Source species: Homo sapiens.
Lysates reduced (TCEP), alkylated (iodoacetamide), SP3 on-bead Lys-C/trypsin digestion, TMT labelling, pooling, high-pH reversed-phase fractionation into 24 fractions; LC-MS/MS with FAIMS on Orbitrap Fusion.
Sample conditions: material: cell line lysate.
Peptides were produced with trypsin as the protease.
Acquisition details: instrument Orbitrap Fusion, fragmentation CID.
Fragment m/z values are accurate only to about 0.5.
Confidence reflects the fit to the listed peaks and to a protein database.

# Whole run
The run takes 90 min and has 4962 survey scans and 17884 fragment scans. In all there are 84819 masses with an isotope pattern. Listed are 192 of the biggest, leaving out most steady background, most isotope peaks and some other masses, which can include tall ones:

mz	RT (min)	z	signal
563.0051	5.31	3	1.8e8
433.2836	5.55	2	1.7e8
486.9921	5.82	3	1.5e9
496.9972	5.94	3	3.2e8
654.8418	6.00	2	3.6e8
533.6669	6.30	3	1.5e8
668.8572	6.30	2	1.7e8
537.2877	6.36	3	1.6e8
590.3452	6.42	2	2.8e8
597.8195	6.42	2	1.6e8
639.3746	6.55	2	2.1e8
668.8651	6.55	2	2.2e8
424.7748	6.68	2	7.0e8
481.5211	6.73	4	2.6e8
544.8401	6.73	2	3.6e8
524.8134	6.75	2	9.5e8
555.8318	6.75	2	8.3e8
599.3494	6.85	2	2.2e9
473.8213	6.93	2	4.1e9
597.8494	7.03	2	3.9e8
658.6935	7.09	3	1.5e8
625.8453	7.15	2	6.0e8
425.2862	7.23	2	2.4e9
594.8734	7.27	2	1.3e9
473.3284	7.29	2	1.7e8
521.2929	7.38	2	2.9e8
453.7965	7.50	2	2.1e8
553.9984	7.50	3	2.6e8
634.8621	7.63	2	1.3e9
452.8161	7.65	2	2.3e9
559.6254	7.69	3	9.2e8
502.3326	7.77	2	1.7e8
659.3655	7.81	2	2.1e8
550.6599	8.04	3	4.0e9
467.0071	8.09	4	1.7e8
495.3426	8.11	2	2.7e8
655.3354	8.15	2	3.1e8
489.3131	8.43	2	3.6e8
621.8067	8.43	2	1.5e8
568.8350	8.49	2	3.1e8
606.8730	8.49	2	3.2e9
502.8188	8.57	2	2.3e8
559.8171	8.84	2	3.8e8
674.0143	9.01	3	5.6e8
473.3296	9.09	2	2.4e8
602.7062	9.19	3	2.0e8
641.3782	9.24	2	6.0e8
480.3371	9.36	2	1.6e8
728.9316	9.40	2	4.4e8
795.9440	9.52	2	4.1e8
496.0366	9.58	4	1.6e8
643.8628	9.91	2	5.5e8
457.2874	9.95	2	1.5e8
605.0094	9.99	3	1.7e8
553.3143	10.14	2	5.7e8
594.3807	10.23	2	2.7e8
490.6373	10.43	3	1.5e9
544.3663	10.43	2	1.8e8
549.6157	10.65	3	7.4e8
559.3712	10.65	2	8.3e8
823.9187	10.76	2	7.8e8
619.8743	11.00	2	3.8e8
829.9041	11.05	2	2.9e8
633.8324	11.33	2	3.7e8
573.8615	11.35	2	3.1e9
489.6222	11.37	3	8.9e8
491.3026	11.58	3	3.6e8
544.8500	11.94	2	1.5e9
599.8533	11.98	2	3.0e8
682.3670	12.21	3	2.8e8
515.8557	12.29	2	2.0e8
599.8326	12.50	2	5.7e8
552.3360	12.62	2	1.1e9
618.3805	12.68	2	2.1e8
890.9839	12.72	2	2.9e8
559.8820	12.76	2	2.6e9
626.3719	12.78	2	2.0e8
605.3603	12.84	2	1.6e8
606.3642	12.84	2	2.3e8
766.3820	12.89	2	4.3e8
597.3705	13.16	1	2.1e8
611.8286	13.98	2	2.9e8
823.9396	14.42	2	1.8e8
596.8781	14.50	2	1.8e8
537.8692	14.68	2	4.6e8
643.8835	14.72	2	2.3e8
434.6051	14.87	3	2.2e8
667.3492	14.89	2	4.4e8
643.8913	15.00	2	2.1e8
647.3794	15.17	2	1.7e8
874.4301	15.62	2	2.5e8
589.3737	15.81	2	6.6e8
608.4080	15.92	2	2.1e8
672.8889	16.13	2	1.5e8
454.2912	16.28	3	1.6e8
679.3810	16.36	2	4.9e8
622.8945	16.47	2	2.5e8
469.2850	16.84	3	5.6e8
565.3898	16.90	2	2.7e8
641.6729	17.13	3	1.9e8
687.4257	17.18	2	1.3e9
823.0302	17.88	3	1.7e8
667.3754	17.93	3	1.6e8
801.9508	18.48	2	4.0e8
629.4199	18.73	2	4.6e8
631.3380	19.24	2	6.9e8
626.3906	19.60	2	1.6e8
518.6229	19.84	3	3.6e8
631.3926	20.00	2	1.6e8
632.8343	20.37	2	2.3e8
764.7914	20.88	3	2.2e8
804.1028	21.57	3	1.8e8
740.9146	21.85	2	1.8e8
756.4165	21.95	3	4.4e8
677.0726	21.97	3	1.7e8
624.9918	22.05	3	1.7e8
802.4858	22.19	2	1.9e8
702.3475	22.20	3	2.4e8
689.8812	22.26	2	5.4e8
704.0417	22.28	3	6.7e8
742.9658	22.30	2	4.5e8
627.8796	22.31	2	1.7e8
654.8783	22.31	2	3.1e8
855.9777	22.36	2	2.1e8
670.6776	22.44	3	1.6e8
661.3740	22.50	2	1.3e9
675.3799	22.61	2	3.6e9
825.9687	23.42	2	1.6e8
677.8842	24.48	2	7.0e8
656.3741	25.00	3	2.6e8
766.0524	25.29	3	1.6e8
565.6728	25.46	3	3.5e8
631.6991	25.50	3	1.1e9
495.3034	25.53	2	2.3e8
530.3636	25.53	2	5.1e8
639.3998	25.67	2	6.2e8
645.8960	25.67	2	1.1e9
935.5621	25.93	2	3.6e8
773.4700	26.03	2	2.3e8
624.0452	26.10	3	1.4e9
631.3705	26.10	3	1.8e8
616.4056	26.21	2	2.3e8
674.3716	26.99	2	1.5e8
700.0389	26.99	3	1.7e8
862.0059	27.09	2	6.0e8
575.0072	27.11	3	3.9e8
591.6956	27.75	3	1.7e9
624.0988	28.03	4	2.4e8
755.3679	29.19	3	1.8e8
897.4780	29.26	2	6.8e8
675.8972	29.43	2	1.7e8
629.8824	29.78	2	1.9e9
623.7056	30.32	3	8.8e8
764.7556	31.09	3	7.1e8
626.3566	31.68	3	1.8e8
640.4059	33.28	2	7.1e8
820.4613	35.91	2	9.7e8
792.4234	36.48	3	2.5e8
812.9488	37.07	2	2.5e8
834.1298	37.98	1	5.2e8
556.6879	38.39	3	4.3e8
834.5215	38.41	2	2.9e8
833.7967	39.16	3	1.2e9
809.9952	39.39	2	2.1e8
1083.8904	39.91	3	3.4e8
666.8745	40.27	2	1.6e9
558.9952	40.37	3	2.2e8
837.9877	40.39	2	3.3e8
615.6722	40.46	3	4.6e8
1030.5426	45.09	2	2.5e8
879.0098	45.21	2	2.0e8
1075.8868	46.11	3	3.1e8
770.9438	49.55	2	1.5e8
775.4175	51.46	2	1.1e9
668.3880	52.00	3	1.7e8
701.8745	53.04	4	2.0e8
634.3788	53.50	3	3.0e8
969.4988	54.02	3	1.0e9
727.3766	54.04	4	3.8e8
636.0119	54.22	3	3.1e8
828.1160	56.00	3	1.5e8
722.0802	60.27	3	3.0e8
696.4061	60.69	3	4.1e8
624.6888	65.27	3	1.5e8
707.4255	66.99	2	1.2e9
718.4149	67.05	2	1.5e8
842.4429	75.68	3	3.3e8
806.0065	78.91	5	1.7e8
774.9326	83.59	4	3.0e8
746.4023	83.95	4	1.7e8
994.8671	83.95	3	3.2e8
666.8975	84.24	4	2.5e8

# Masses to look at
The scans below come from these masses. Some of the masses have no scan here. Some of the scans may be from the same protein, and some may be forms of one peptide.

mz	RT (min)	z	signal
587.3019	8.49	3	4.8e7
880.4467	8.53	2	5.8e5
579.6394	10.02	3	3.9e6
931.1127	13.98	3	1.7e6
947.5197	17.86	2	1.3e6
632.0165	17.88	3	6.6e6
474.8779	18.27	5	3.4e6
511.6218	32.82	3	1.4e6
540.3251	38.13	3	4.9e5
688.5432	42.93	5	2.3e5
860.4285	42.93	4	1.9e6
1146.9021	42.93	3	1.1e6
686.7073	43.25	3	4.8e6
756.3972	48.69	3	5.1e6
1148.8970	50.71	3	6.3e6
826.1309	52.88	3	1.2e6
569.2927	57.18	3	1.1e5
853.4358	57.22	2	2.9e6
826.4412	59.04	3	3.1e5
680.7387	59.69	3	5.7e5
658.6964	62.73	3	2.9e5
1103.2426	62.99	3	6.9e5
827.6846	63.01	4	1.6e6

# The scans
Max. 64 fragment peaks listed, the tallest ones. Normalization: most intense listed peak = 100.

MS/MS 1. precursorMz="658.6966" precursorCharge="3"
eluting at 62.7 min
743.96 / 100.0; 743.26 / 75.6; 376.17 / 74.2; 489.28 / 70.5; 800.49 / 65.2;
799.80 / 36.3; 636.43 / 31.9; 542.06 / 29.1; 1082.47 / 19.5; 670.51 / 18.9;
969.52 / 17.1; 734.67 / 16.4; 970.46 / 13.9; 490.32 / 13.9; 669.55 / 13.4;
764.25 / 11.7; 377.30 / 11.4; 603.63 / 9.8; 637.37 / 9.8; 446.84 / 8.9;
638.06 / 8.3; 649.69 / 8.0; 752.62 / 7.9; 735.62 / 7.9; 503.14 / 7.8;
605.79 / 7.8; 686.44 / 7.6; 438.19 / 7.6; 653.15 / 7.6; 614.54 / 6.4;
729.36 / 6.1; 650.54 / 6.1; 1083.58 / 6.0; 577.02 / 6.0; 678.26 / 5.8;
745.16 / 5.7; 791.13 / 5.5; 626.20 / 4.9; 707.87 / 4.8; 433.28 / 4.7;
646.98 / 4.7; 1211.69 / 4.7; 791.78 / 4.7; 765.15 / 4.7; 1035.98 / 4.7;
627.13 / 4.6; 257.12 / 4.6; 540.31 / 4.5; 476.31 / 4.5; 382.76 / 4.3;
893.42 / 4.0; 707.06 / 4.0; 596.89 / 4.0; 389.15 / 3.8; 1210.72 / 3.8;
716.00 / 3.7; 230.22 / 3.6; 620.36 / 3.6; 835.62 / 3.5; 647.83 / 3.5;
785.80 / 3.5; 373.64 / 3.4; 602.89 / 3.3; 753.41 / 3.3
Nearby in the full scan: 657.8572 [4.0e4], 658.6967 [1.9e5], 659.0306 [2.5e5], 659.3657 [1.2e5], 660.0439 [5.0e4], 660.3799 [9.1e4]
Identified fragments:
- 376.17: y1 +K[TMT6plex]
- 489.28: y2 +L
- 636.43: y3 +F
- 382.76: y4^2 +Q
- 446.84: y5^2 +Q
- 577.02: y7^2 +FL
- 620.36: y8^2 +S
- 678.26: b4
- 969.52: b7 +GSF
- 1082.47: b8 +L
- 542.06: b8^2
- 1210.72: b9 +Q
- 605.79: b9^2
- 669.55: b10^2 +Q
- 743.26: b11^2 +F
- 734.67: b11-H2O^2
- 764.25: y11^2 or y4
- 799.80: b12^2 or y12^2
- 490.32: y2 13C
- 637.37: y3 13C
- 1083.58: b8 13C
Potential peptides:
  [TMT6plex]-FAN[Deamidated]DGSFLQQFLK[TMT6plex] (prob. 85%)

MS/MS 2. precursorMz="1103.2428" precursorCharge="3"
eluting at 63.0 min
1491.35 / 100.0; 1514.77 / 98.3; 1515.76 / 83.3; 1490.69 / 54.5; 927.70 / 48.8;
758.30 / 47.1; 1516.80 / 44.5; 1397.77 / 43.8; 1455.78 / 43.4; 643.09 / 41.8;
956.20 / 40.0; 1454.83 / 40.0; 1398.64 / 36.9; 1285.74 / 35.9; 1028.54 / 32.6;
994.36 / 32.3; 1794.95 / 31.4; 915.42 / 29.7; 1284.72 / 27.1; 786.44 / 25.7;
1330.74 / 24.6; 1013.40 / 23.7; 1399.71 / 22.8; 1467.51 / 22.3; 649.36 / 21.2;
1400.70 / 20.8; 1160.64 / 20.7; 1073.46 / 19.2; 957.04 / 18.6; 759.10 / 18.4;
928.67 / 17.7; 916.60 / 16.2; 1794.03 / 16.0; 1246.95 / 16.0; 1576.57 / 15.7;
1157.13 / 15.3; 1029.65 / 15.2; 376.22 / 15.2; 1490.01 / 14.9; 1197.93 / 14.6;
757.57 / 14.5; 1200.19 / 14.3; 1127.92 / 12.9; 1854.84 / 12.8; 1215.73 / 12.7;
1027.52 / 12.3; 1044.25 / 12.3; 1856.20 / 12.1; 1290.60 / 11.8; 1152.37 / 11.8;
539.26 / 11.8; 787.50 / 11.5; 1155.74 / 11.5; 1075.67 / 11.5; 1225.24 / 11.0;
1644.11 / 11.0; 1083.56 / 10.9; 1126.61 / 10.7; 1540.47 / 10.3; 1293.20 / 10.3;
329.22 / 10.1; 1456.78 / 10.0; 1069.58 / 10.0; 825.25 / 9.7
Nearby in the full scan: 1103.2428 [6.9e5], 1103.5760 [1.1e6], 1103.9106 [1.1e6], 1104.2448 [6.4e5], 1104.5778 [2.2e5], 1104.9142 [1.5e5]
Identified fragments:
- 376.22: y1 +K[TMT6plex]
- 649.36: y3 +C[Carbamidomethyl]L
- 786.44: y4 +H
- 915.42: y5 +E
- 1028.54: y6 +I
- 1514.77: y10
- 927.70: y13^2 +PLE
- 956.20: y14^2 +G
- 1197.93: y18^2
- 1490.69: y23^2
- 329.22: b1 +[TMT6plex]-V
- 539.26: b3 +PL
- 1027.52: b7
- 1155.74: b8 +Q
- 1284.72: b9 +E
- 1397.77: b10 +L
- 1454.83: b11 +G
- 1794.03: b14 +PLE
- 787.50: y4 13C
- 916.60: y5 13C
- 1029.65: y6 13C
- 1398.64: b10 13C
- 1455.78: b11 13C
- 1515.76: y10 13C
Potential peptides:
  [TMT6plex]-VPLNTC[Carbamidomethyl]LQELGPLEPEEMIEHC[Carbamidomethyl]LK[TMT6plex] (prob. 99%)

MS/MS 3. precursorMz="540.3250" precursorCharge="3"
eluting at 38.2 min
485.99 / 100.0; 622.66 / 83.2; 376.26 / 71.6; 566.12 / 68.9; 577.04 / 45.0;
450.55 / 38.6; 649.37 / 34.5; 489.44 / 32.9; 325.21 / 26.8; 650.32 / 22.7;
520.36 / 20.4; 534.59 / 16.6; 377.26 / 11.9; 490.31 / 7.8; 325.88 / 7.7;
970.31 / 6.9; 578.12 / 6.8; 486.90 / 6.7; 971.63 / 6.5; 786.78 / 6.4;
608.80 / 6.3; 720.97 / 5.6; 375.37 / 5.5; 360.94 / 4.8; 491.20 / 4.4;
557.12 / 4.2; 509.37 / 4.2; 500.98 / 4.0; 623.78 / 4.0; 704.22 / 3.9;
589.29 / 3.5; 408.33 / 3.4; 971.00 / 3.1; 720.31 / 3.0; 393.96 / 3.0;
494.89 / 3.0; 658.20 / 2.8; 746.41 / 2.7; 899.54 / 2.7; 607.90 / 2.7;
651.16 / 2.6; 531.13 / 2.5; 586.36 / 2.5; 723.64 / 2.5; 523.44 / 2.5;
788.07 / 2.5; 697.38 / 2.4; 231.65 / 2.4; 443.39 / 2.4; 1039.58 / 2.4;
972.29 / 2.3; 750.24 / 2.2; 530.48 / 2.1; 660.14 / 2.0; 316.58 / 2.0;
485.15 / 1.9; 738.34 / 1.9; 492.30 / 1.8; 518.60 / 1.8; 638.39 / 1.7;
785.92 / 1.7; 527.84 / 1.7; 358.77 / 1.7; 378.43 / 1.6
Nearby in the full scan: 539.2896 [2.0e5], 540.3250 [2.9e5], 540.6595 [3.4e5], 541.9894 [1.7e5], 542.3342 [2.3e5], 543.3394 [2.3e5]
Identified fragments:
- 376.26: y1 +K[TMT6plex]
- 489.44: y2 +L
- 649.37: y3 +C[Carbamidomethyl]
- 325.21: y3^2
- 720.31: y4 +A
- 899.54: b6
- 450.55: b6^2
- 485.99: b7^2 +A
- 566.12: b8^2 +C[Carbamidomethyl]
- 622.66: b9^2 +L
- 534.59: precursor-H2O^3
- 377.26: y1 13C
- 490.31: y2 13C
Potential peptides:
  [TMT6plex]-ESVLQLAC[Carbamidomethyl]LK[TMT6plex] (prob. 99%)

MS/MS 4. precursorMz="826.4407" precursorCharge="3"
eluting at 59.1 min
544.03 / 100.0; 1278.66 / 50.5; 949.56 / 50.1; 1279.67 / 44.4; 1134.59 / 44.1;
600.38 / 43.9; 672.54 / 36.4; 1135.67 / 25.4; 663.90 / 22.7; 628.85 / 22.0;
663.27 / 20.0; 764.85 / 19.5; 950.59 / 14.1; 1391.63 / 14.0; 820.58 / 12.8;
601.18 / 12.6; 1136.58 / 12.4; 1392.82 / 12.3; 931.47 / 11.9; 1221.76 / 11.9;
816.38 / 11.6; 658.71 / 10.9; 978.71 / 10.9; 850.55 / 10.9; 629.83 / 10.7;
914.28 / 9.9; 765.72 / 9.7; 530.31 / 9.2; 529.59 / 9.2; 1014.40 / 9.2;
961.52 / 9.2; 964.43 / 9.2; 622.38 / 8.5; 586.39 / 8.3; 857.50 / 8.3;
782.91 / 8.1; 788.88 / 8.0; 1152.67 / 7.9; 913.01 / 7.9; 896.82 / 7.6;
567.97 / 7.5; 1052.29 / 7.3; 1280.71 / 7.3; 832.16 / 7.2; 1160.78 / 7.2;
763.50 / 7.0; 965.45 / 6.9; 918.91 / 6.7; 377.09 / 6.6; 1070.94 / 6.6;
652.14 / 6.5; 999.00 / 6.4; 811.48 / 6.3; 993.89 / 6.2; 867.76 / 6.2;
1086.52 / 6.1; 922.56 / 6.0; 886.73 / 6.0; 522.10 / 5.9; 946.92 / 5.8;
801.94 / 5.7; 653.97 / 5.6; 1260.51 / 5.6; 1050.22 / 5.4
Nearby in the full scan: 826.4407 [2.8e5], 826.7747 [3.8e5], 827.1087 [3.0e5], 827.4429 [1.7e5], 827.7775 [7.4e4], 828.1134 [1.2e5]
Identified fragments:
- 1134.59: y9
- 567.97: y9^2
- 1221.76: y10 +S
- 1278.66: y11 +G
- 1391.63: y12 +L
- 764.85: y13^2 +H
- 922.56: y16^2 +ESV
- 763.50: b5
- 850.55: b6 +S
- 949.56: b7 +V
- 1086.52: b8 +H
- 544.03: b8^2
- 600.38: b9^2 +L
- 628.85: b10^2 +G
- 672.54: b11^2 +S
- 857.50: b14^2 +PC[Carbamidomethyl]L
- 914.28: b15^2 +L
- 978.71: b16^2 +E
- 1014.40: b17^2 +A
- 1070.94: b18^2 +L
- 931.47: b7-H2O
- 820.58: precursor-H2O^3
- 950.59: b7 13C
- 1135.67: y9 13C
- 1279.67: y11 13C
- 1392.82: y12 13C
Potential peptides:
  [TMT6plex]-LGSFESVHLGSPC[Carbamidomethyl]LLEALYR (prob. 99%)

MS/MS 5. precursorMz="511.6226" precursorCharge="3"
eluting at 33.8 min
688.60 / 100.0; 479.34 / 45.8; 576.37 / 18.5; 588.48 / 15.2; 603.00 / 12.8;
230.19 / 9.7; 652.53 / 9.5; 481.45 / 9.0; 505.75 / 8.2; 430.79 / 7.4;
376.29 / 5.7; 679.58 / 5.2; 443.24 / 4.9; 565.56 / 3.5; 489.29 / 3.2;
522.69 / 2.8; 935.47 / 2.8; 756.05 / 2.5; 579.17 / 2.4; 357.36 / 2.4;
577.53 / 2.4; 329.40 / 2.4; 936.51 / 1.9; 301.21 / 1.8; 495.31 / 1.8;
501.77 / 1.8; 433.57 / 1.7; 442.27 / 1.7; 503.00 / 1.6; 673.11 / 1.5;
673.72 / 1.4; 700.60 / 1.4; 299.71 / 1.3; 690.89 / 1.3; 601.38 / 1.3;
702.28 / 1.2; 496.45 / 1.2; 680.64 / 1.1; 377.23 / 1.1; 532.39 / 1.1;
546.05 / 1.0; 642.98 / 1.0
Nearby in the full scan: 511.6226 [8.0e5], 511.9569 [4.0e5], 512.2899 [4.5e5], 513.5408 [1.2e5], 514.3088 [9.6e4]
Identified fragments:
- 376.29: y1 +K[TMT6plex]
- 489.29: y2 +L
- 576.37: y3 +S
- 357.36: y4^2 +D[Cation:Na]
- 430.79: y5^2 +F
- 603.00: y8^2 +IAC[Carbamidomethyl]
- 329.40: b1 +[TMT6plex]-V
- 479.34: b6^2
- 522.69: b7^2 +S
- 579.17: b8^2 +L
- 505.75: precursor-H2O^3
- 377.23: y1 13C
- 577.53: y3 13C
Potential peptides:
  [TMT6plex]-VIAC[Carbamidomethyl]FDSLK[TMT6plex] plus a sodium ion in place of a proton (+21.982 Da), site not determined (prob. 90%)

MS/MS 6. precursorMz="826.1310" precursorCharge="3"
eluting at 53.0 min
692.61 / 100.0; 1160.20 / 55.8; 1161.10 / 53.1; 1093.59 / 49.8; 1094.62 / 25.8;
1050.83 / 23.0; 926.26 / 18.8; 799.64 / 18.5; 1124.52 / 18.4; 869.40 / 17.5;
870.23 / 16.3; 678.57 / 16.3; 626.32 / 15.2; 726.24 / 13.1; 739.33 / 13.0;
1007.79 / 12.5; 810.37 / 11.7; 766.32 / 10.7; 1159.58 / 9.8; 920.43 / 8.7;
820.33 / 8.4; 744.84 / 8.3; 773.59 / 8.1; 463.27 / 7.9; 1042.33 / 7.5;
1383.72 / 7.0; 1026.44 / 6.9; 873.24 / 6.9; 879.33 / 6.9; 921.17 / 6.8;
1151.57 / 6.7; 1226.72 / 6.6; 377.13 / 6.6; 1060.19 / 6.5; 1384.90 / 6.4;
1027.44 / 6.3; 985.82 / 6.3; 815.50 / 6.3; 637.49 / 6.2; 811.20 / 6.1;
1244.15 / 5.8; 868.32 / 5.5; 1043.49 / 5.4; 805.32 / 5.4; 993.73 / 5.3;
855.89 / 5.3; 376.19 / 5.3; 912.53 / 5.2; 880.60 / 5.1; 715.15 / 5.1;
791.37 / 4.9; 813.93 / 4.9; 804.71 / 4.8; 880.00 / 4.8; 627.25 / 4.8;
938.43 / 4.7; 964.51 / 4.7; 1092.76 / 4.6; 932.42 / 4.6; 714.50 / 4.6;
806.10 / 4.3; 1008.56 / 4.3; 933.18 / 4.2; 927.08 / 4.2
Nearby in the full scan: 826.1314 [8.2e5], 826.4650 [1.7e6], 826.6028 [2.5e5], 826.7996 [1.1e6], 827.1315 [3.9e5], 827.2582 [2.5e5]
Identified fragments:
- 376.19: y1 +K[TMT6plex]
- 463.27: y2 +S
- 626.32: y3 +Y
- 739.33: y4 +L
- 1093.59: y7 +PQE
- 726.24: y8^2 +K[TMT6plex]
- 799.64: y9^2 +F
- 855.89: y10^2 +L
- 920.43: y11^2 +E
- 377.13: b1 +[TMT6plex]-F
- 766.32: b4 +MEE
- 879.33: b5 +L
- 1026.44: b6 +F
- 1383.72: b7 +K[TMT6plex]
- 692.61: b7^2
- 869.40: b10^2 +PQE
- 926.26: b11^2 +L
- 1007.79: b12^2 +Y
- 1050.83: y13^2 or b13^2
- 820.33: precursor-H2O^3
- 627.25: y3 13C
- 1094.62: y7 13C
- 1384.90: b7 13C
Potential peptides:
  [TMT6plex]-FMEELFK[TMT6plex]PQELYSK[TMT6plex] (prob. 99%)

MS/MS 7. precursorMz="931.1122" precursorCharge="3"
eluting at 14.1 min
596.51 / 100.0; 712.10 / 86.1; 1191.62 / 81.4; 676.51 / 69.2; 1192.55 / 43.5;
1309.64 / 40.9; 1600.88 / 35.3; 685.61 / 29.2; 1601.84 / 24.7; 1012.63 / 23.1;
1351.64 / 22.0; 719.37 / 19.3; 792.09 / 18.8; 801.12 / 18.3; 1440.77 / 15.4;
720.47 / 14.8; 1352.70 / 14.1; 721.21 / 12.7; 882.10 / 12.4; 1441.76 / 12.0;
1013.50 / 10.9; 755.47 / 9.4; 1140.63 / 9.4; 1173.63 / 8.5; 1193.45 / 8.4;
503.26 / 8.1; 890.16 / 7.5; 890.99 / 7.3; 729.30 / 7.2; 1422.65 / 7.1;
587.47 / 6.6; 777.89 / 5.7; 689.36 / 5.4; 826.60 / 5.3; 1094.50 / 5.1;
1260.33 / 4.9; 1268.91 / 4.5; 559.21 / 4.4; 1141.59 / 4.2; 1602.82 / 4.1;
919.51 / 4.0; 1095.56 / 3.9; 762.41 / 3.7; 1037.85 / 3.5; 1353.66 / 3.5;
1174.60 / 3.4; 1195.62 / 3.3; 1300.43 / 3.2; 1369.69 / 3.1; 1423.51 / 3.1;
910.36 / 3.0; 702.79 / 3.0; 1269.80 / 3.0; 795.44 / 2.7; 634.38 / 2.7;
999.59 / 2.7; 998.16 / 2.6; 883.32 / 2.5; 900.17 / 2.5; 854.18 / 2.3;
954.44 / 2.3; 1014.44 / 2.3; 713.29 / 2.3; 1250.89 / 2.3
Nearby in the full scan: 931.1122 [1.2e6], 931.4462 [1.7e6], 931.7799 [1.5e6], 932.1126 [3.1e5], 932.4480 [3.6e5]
Identified fragments:
- 503.26: y4
- 795.44: y6 +YE
- 1094.50: y9 +PDS
- 1191.62: y10 +P
- 596.51: y10^2
- 1351.64: y11 +C[Carbamidomethyl]
- 676.51: y11^2
- 1422.65: y12 +A
- 712.10: y12^2
- 762.41: y13^2 +T
- 826.60: y14^2 +Q
- 719.37: b4
- 1012.63: b7 +PPV
- 1140.63: b8 +Q
- 1369.69: b10 +QT
- 685.61: b10^2
- 1440.77: b11 +A
- 721.21: b11^2
- 1600.88: b12 +C[Carbamidomethyl]
- 801.12: b12^2
- 1195.62: b19^2
- 1173.63: y10-H2O
- 792.09: b12-H2O^2
- 1013.50: b7 13C
- 1095.56: y9 13C
- 1141.59: b8 13C
- 1192.55: y10 13C
- 1423.51: y12 13C
- 1441.76: b11 13C
- 1601.84: b12 13C
Potential peptides:
  [TMT6plex]-TVEC[Carbamidomethyl]PPVQQTAC[Carbamidomethyl]PPDSYETQVR (prob. 99%)

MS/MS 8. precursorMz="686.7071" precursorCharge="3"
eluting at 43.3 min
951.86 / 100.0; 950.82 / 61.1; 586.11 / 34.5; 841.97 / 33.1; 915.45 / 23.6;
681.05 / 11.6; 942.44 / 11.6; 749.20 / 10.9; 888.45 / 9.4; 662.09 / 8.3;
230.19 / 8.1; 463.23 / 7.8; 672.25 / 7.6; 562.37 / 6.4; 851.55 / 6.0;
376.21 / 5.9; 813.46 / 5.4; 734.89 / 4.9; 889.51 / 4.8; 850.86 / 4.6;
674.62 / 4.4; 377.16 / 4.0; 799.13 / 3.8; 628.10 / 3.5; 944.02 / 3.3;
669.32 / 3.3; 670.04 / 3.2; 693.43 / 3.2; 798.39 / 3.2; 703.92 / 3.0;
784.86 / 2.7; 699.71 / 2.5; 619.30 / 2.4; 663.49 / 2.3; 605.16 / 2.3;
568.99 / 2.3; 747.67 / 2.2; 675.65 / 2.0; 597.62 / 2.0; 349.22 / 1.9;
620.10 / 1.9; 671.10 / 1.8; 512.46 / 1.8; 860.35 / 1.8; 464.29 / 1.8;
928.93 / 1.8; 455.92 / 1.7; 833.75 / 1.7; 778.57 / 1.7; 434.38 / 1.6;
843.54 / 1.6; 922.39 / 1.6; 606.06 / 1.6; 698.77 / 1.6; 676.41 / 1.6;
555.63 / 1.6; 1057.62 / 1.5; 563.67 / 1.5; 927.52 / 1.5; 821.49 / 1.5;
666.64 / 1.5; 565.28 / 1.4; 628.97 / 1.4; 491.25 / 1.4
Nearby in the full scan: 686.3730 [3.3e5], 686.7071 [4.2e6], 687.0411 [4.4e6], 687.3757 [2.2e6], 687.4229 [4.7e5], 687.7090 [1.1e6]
Identified fragments: no assignments
Potential peptides: no reliable match

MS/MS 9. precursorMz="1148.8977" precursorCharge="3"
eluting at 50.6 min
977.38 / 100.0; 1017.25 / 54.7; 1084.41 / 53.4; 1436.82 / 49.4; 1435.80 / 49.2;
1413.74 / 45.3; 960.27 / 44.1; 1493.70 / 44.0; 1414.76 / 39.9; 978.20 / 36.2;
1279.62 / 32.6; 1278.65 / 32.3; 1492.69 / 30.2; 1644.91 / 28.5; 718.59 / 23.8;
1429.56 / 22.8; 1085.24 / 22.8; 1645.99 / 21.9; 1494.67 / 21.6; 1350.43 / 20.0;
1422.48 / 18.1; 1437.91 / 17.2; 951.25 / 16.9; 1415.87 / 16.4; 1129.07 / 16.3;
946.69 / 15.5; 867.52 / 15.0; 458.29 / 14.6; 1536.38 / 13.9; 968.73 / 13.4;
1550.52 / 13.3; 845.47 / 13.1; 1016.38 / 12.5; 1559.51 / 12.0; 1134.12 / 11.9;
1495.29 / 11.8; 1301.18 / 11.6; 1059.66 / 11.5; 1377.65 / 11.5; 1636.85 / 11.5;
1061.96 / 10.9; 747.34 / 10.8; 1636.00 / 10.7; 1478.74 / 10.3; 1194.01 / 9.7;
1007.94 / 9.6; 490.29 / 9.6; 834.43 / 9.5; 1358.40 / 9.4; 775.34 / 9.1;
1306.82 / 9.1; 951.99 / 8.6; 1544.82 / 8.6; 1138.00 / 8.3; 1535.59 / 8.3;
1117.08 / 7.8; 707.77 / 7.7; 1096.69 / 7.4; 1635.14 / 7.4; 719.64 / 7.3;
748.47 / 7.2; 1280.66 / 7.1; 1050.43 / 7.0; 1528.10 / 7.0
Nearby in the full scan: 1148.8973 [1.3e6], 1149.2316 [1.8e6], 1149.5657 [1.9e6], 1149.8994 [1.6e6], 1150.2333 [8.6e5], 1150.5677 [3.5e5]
Identified fragments: no assignments
Potential peptides: not identified

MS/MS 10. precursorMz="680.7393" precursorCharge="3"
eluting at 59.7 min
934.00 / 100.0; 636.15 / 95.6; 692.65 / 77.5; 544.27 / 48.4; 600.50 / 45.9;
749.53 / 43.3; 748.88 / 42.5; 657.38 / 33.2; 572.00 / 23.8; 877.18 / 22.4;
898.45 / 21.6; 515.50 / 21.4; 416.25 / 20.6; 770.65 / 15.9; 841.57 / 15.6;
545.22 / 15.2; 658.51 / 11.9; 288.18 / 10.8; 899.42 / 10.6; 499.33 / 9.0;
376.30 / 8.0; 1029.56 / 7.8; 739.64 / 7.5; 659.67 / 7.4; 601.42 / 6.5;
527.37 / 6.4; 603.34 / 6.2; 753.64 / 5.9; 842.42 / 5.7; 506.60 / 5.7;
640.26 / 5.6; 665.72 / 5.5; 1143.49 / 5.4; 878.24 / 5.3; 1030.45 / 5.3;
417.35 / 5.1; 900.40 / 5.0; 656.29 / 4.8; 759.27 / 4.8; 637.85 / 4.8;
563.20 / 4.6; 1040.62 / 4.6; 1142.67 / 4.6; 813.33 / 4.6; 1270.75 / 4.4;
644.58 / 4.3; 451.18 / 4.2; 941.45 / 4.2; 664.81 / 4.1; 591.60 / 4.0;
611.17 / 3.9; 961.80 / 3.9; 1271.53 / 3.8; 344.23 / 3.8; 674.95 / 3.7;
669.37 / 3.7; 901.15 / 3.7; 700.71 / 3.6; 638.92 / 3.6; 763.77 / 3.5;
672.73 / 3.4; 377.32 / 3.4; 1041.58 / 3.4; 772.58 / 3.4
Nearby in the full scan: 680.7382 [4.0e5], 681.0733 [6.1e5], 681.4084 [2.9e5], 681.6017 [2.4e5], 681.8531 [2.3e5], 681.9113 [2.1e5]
Identified fragments:
- 288.18: y2 +LR
- 416.25: y3 +Q
- 544.27: y4 +Q
- 657.38: y5 +L
- 841.57: y7 +AL
- 898.45: y8 +G
- 499.33: b3 +[TMT6plex]-VGI
- 1029.56: b8
- 515.50: b8^2
- 1142.67: b9 +I
- 572.00: b9^2
- 600.50: b10^2 +G
- 1270.75: b11 +A
- 636.15: b11^2
- 692.65: b12^2 +L
- 748.88: b13^2 +L
- 877.18: b15^2 +QQ
- 934.00: b16^2 +L
- 417.35: y3 13C
- 545.22: y4 13C
- 658.51: y5 13C
- 842.42: y7 13C
- 899.42: y8 13C
- 1030.45: b8 13C
Potential peptides:
  [TMT6plex]-VGISSGK[Acetyl]EIGALLQQLR (prob. 90%)

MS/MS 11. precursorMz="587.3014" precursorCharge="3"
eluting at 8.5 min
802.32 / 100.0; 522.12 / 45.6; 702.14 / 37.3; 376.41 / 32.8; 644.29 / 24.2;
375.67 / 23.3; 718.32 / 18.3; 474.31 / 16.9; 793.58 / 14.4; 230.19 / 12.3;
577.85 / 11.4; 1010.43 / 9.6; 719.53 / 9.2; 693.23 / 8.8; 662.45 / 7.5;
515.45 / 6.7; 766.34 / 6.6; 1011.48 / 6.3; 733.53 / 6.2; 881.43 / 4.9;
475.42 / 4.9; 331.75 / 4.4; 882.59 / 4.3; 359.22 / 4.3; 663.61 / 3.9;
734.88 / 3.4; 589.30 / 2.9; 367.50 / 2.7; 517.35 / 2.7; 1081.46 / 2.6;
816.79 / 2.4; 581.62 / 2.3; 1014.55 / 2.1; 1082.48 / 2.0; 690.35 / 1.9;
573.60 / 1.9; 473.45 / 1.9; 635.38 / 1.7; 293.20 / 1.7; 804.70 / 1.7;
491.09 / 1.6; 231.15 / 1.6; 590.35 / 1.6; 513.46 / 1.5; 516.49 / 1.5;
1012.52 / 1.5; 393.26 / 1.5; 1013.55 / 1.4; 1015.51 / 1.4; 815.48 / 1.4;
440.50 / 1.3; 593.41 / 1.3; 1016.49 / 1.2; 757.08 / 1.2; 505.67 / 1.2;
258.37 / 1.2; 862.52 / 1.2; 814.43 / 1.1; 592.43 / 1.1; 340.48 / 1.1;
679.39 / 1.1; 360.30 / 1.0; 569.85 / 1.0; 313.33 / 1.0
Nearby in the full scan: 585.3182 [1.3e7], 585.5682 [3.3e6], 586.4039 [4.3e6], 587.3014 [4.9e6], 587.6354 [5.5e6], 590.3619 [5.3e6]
Identified fragments:
- 376.41: y1 +K[TMT6plex]
- 375.67: y4^2 +AFR
- 522.12: y6^2 +YE
- 644.29: y8^2 +DE
- 359.22: b1 +[TMT6plex]-E
- 474.31: b2 +D
- 589.30: b3 +D
- 718.32: b4 +E
- 881.43: b5 +Y
- 1010.43: b6 +E
- 1081.46: b7 +A
- 693.23: b9^2 +FR
- 515.45: y2-NH3
- 662.45: y3-NH3
- 733.53: y4-NH3
- 360.30: b1 13C
- 475.42: b2 13C
- 516.49: y2-NH3 13C
- 663.61: y3-NH3 13C
- 1011.48: b6 13C
- 1082.48: b7 13C
Potential peptides:
  [TMT6plex]-EDDEYEAFRK[TMT6plex] (prob. 99%)

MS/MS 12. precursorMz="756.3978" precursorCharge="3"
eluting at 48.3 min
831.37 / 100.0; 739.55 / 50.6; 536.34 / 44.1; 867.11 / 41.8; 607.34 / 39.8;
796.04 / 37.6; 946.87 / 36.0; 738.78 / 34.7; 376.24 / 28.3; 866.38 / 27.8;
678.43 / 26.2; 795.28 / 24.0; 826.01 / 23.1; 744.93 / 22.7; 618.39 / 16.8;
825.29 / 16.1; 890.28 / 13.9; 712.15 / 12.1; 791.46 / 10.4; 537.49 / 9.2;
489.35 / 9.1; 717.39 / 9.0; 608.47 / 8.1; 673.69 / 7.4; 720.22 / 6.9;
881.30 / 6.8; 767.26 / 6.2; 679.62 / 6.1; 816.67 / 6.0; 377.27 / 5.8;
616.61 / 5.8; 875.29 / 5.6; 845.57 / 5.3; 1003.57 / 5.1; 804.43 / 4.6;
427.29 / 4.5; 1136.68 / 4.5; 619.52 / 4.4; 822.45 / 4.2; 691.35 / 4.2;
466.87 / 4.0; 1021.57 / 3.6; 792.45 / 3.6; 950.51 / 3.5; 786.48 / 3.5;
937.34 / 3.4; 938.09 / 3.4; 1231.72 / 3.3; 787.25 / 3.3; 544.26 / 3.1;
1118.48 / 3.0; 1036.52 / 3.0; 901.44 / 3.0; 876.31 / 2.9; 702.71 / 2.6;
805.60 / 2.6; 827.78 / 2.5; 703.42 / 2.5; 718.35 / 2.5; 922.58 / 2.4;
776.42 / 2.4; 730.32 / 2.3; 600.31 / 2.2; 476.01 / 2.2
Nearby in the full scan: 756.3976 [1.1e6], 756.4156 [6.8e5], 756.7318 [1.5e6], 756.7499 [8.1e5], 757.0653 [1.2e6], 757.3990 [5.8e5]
Identified fragments:
- 376.24: y1 +K[TMT6plex]
- 536.34: y2 +C[Carbamidomethyl]
- 607.34: y3 +A
- 678.43: y4 +A
- 791.46: y5 +L
- 922.58: y6 +M
- 1036.52: y7 +N
- 544.26: b3 +[TMT6plex]-PGC[Carbamidomethyl]
- 691.35: b4 +F
- 804.43: b5 +I
- 1003.57: b8 +AGA
- 1118.48: b9 +D
- 1231.72: b10 +I
- 738.78: b12^2 +NM
- 795.28: b13^2 +L
- 831.37: b14^2 +A
- 866.38: b15^2 +A
- 946.87: b16^2 +C[Carbamidomethyl]
- 776.42: a5
- 377.27: y1 13C
- 537.49: y2 13C
- 608.47: y3 13C
- 679.62: y4 13C
- 792.45: y5 13C
- 805.60: b5 13C
Potential peptides:
  [TMT6plex]-PGC[Carbamidomethyl]FIAGADINMLAAC[Carbamidomethyl]K[TMT6plex] (prob. 99%)

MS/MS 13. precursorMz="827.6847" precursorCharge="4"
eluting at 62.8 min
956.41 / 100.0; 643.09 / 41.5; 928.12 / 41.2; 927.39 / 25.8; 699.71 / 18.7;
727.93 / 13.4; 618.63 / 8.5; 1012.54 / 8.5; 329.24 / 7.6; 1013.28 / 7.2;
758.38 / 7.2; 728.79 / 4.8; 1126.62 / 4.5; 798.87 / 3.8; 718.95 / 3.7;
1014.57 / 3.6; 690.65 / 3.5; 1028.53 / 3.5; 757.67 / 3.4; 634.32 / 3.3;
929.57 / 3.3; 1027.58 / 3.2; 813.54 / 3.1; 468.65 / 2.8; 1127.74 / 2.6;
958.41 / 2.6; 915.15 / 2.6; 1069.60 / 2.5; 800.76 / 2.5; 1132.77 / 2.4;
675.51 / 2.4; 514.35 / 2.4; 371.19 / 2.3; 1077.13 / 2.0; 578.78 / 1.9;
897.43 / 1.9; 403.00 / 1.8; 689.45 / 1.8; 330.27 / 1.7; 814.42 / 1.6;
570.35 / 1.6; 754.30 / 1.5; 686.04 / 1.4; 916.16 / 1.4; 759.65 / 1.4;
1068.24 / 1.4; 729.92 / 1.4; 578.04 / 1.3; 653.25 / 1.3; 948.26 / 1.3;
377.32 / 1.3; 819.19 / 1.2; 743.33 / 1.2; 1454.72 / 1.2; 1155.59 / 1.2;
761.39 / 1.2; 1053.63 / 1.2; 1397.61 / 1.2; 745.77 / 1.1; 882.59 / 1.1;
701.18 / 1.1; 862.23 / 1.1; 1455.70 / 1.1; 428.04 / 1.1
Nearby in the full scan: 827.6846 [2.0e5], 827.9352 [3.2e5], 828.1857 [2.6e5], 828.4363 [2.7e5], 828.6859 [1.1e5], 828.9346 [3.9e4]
Same neutral mass as scan 2, in a different charge state and at about the same time. Recurring here: that scan's b1, b7, y6, y13^2 and y14^2.
Identified fragments:
- 1028.53: y6
- 927.39: y13^2
- 618.63: y13^3
- 956.41: y14^2 +G
- 1012.54: y15^2 +L
- 675.51: y15^3
- 798.87: y18^3 +LQE
- 329.24: b1 +[TMT6plex]-V
- 1027.58: b7
- 643.09: b9^2 +QE
- 699.71: b10^2 +L
- 727.93: b11^2 +G
Potential peptides:
  [TMT6plex]-VPLNTC[Carbamidomethyl]LQELGPLEPEEMIEHC[Carbamidomethyl]LK[TMT6plex] (prob. 99%)

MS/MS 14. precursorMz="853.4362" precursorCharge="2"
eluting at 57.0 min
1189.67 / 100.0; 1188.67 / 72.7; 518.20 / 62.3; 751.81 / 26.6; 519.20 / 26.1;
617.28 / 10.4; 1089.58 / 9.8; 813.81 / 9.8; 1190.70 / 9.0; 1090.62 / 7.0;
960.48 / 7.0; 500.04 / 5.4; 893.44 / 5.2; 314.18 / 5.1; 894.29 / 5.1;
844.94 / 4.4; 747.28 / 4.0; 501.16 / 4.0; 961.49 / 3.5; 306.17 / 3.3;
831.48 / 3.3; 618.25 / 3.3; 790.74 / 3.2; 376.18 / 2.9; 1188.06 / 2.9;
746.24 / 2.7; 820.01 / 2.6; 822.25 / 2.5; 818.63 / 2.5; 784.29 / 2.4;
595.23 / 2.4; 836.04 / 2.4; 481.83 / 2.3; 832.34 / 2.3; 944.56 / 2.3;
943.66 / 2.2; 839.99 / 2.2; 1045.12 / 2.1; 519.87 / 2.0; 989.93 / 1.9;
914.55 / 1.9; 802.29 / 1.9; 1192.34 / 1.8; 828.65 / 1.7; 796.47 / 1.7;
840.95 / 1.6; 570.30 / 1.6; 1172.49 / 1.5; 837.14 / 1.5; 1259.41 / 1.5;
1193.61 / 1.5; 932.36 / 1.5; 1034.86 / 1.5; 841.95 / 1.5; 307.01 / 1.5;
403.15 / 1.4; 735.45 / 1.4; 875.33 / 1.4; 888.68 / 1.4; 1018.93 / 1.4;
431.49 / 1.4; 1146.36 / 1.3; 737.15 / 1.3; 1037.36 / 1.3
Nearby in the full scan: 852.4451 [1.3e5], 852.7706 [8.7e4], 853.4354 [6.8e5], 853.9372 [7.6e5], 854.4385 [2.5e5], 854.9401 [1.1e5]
Identified fragments:
- 306.17: y2 +TW
- 518.20: y4 +PD
- 617.28: y5 +V
- 746.24: y6 +E
- 893.44: y7 +F
- 960.48: b7
- 1089.58: b8 +E
- 1188.67: b9 +V
- 943.66: b7-NH3
- 519.20: y4 13C
- 618.25: y5 13C
- 961.49: b7 13C
- 1090.62: b8 13C
Potential peptides:
  [TMT6plex]-NSPATLFEVPDTW (prob. 99%)

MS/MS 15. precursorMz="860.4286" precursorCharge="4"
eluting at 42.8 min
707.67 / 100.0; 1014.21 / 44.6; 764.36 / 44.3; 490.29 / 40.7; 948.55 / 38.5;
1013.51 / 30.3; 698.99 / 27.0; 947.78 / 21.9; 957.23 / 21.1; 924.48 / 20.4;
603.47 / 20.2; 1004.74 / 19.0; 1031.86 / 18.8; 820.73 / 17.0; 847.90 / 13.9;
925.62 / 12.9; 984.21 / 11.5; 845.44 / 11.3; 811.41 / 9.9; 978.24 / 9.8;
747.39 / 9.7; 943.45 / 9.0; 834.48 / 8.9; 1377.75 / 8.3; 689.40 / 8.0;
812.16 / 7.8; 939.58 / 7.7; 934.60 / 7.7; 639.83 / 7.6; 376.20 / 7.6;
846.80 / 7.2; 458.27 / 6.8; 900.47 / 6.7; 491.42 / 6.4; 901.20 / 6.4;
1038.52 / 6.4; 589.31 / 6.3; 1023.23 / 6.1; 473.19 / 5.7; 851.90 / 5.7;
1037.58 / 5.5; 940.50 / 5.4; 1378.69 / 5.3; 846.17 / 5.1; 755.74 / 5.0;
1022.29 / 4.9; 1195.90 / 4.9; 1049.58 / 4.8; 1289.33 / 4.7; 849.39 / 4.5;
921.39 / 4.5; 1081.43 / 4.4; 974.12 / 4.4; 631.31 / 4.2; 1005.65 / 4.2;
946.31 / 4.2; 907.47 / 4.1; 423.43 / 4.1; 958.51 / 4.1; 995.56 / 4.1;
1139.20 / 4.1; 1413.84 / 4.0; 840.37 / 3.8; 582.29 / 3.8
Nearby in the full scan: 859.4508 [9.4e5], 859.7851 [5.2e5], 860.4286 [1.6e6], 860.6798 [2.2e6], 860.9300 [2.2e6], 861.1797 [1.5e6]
Identified fragments:
- 376.20: y1 +K[TMT6plex]
- 490.29: y2 +N
- 603.47: y3 +I
- 845.44: y5 +NQ
- 423.43: y5^2
- 958.51: y6 +L
- 1413.84: y10
- 707.67: y10^2
- 764.36: y11^2 +I
- 900.47: y13^2 +SW
- 974.12: y14^2 +M[Oxidation]
- 1031.86: y15^2 +D
- 458.27: b2 +[TMT6plex]-VE
- 589.31: b3 +M
- 747.39: b5 +GT
- 834.48: b6 +S
- 921.39: b7 +S
- 1049.58: b8 +Q
- 1377.75: b11 +NDV
- 689.40: b11^2
- 820.73: b13^2 +DM[Oxidation]
- 957.23: b15^2 +SW
- 1013.51: b16^2 +I
- 811.41: b13-H2O^2
- 1004.74: b16-H2O^2
- 491.42: y2 13C
- 1378.69: b11 13C
Potential peptides:
  [TMT6plex]-VEMGTSSQNDVDM[Oxidation]SWIPQETLNQINK[TMT6plex] (prob. 99%)

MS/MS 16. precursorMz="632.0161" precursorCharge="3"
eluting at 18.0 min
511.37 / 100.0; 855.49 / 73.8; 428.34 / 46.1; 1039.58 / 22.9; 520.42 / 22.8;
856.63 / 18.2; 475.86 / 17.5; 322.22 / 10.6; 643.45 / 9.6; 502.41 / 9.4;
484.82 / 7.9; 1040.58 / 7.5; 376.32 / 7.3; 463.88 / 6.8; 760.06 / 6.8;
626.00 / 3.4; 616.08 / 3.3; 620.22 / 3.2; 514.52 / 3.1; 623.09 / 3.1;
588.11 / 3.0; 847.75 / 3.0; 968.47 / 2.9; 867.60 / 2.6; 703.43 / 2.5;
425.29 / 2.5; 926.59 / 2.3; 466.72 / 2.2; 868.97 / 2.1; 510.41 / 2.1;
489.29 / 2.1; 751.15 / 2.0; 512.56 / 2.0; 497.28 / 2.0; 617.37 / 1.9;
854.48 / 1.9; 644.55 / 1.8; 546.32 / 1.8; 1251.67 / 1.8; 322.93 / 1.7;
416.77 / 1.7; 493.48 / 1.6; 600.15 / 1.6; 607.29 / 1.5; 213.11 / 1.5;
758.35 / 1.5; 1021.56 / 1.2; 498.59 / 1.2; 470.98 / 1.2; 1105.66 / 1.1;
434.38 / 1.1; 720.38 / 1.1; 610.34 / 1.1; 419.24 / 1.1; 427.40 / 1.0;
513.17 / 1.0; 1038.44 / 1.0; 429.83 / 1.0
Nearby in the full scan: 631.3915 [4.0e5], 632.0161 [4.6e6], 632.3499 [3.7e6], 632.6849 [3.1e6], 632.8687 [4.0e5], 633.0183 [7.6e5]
Identified fragments:
- 376.32: y1 +K[TMT6plex]
- 489.29: y2 +L
- 643.45: y4 +PG
- 322.22: y4^2
- 855.49: y6 +PD
- 428.34: y6^2
- 926.59: y7 +A
- 463.88: y7^2
- 514.52: y8^2 +T
- 588.11: y9^2 +F
- 867.60: b7
- 968.47: b8 +T
- 484.82: b8^2
- 1039.58: b9 +A
- 520.42: b9^2
- 1251.67: b11 +PD
- 760.06: b14^2 +PGL
- 425.29: b7-H2O^2
- 475.86: b8-H2O^2
- 511.37: b9-H2O^2
- 751.15: b14-H2O^2
- 626.00: precursor-H2O^3
- 644.55: y4 13C
- 856.63: y6 13C
- 1040.58: b9 13C
Potential peptides:
  [TMT6plex]-ASSTGSFTAPDPGLK[TMT6plex] (prob. 99%)

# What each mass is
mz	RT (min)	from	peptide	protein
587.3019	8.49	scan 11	[TMT6plex]-EDDEYEAFRK[TMT6plex]	SUGP1
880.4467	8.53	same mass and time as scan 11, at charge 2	[TMT6plex]-EDDEYEAFRK[TMT6plex]	SUGP1
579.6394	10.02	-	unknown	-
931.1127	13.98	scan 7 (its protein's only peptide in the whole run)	[TMT6plex]-TVEC[Carbamidomethyl]PPVQQTAC[Carbamidomethyl]PPDSYETQVR	CRIM1 (rests on one peptide)
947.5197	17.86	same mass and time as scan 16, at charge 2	[TMT6plex]-ASSTGSFTAPDPGLK[TMT6plex]	SUGP1
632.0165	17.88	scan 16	[TMT6plex]-ASSTGSFTAPDPGLK[TMT6plex]	SUGP1
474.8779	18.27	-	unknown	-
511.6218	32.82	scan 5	[TMT6plex]-VIAC[Carbamidomethyl]FDSLK[TMT6plex], carrying a sodium ion in place of a proton (+21.982 Da) at an undetermined site	MBNL1 (or a close relative)
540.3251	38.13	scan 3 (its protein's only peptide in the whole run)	[TMT6plex]-ESVLQLAC[Carbamidomethyl]LK[TMT6plex]	RAD54L2 (rests on one peptide)
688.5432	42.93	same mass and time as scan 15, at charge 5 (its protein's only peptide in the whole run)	[TMT6plex]-VEMGTSSQNDVDM[Oxidation]SWIPQETLNQINK[TMT6plex]	SSR1 (rests on one peptide)
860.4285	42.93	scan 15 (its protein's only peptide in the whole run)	[TMT6plex]-VEMGTSSQNDVDM[Oxidation]SWIPQETLNQINK[TMT6plex]	SSR1 (rests on one peptide)
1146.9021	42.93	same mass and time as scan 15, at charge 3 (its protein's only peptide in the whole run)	[TMT6plex]-VEMGTSSQNDVDM[Oxidation]SWIPQETLNQINK[TMT6plex]	SSR1 (rests on one peptide)
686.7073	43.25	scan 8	unknown	-
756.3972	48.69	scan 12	[TMT6plex]-PGC[Carbamidomethyl]FIAGADINMLAAC[Carbamidomethyl]K[TMT6plex]	HADHA
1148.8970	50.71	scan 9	unknown	-
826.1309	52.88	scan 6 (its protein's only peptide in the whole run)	[TMT6plex]-FMEELFK[TMT6plex]PQELYSK[TMT6plex]	OSCP1 (rests on one peptide)
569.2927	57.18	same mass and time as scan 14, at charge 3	[TMT6plex]-NSPATLFEVPDTW	PARN
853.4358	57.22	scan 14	[TMT6plex]-NSPATLFEVPDTW	PARN
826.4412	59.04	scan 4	[TMT6plex]-LGSFESVHLGSPC[Carbamidomethyl]LLEALYR	CYP24A1
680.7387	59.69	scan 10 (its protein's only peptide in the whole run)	[TMT6plex]-VGISSGK[Acetyl]EIGALLQQLR	TRNT1 (rests on one peptide)
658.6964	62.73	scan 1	[TMT6plex]-FAN[Deamidated]DGSFLQQFLK[TMT6plex]	SUGP1
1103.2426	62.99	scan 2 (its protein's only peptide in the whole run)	[TMT6plex]-VPLNTC[Carbamidomethyl]LQELGPLEPEEMIEHC[Carbamidomethyl]LK[TMT6plex]	DSCC1 (rests on one peptide)
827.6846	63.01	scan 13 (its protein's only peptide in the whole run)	[TMT6plex]-VPLNTC[Carbamidomethyl]LQELGPLEPEEMIEHC[Carbamidomethyl]LK[TMT6plex]	DSCC1 (rests on one peptide)

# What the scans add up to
- Scans 1, 11 and 16: 3 peptides of SURP and G-patch domain-containing protein 1 (SUGP1, Q8IWZ8). These scans cover residues 83-95, 321-335 and 615-624 of its 645 residues.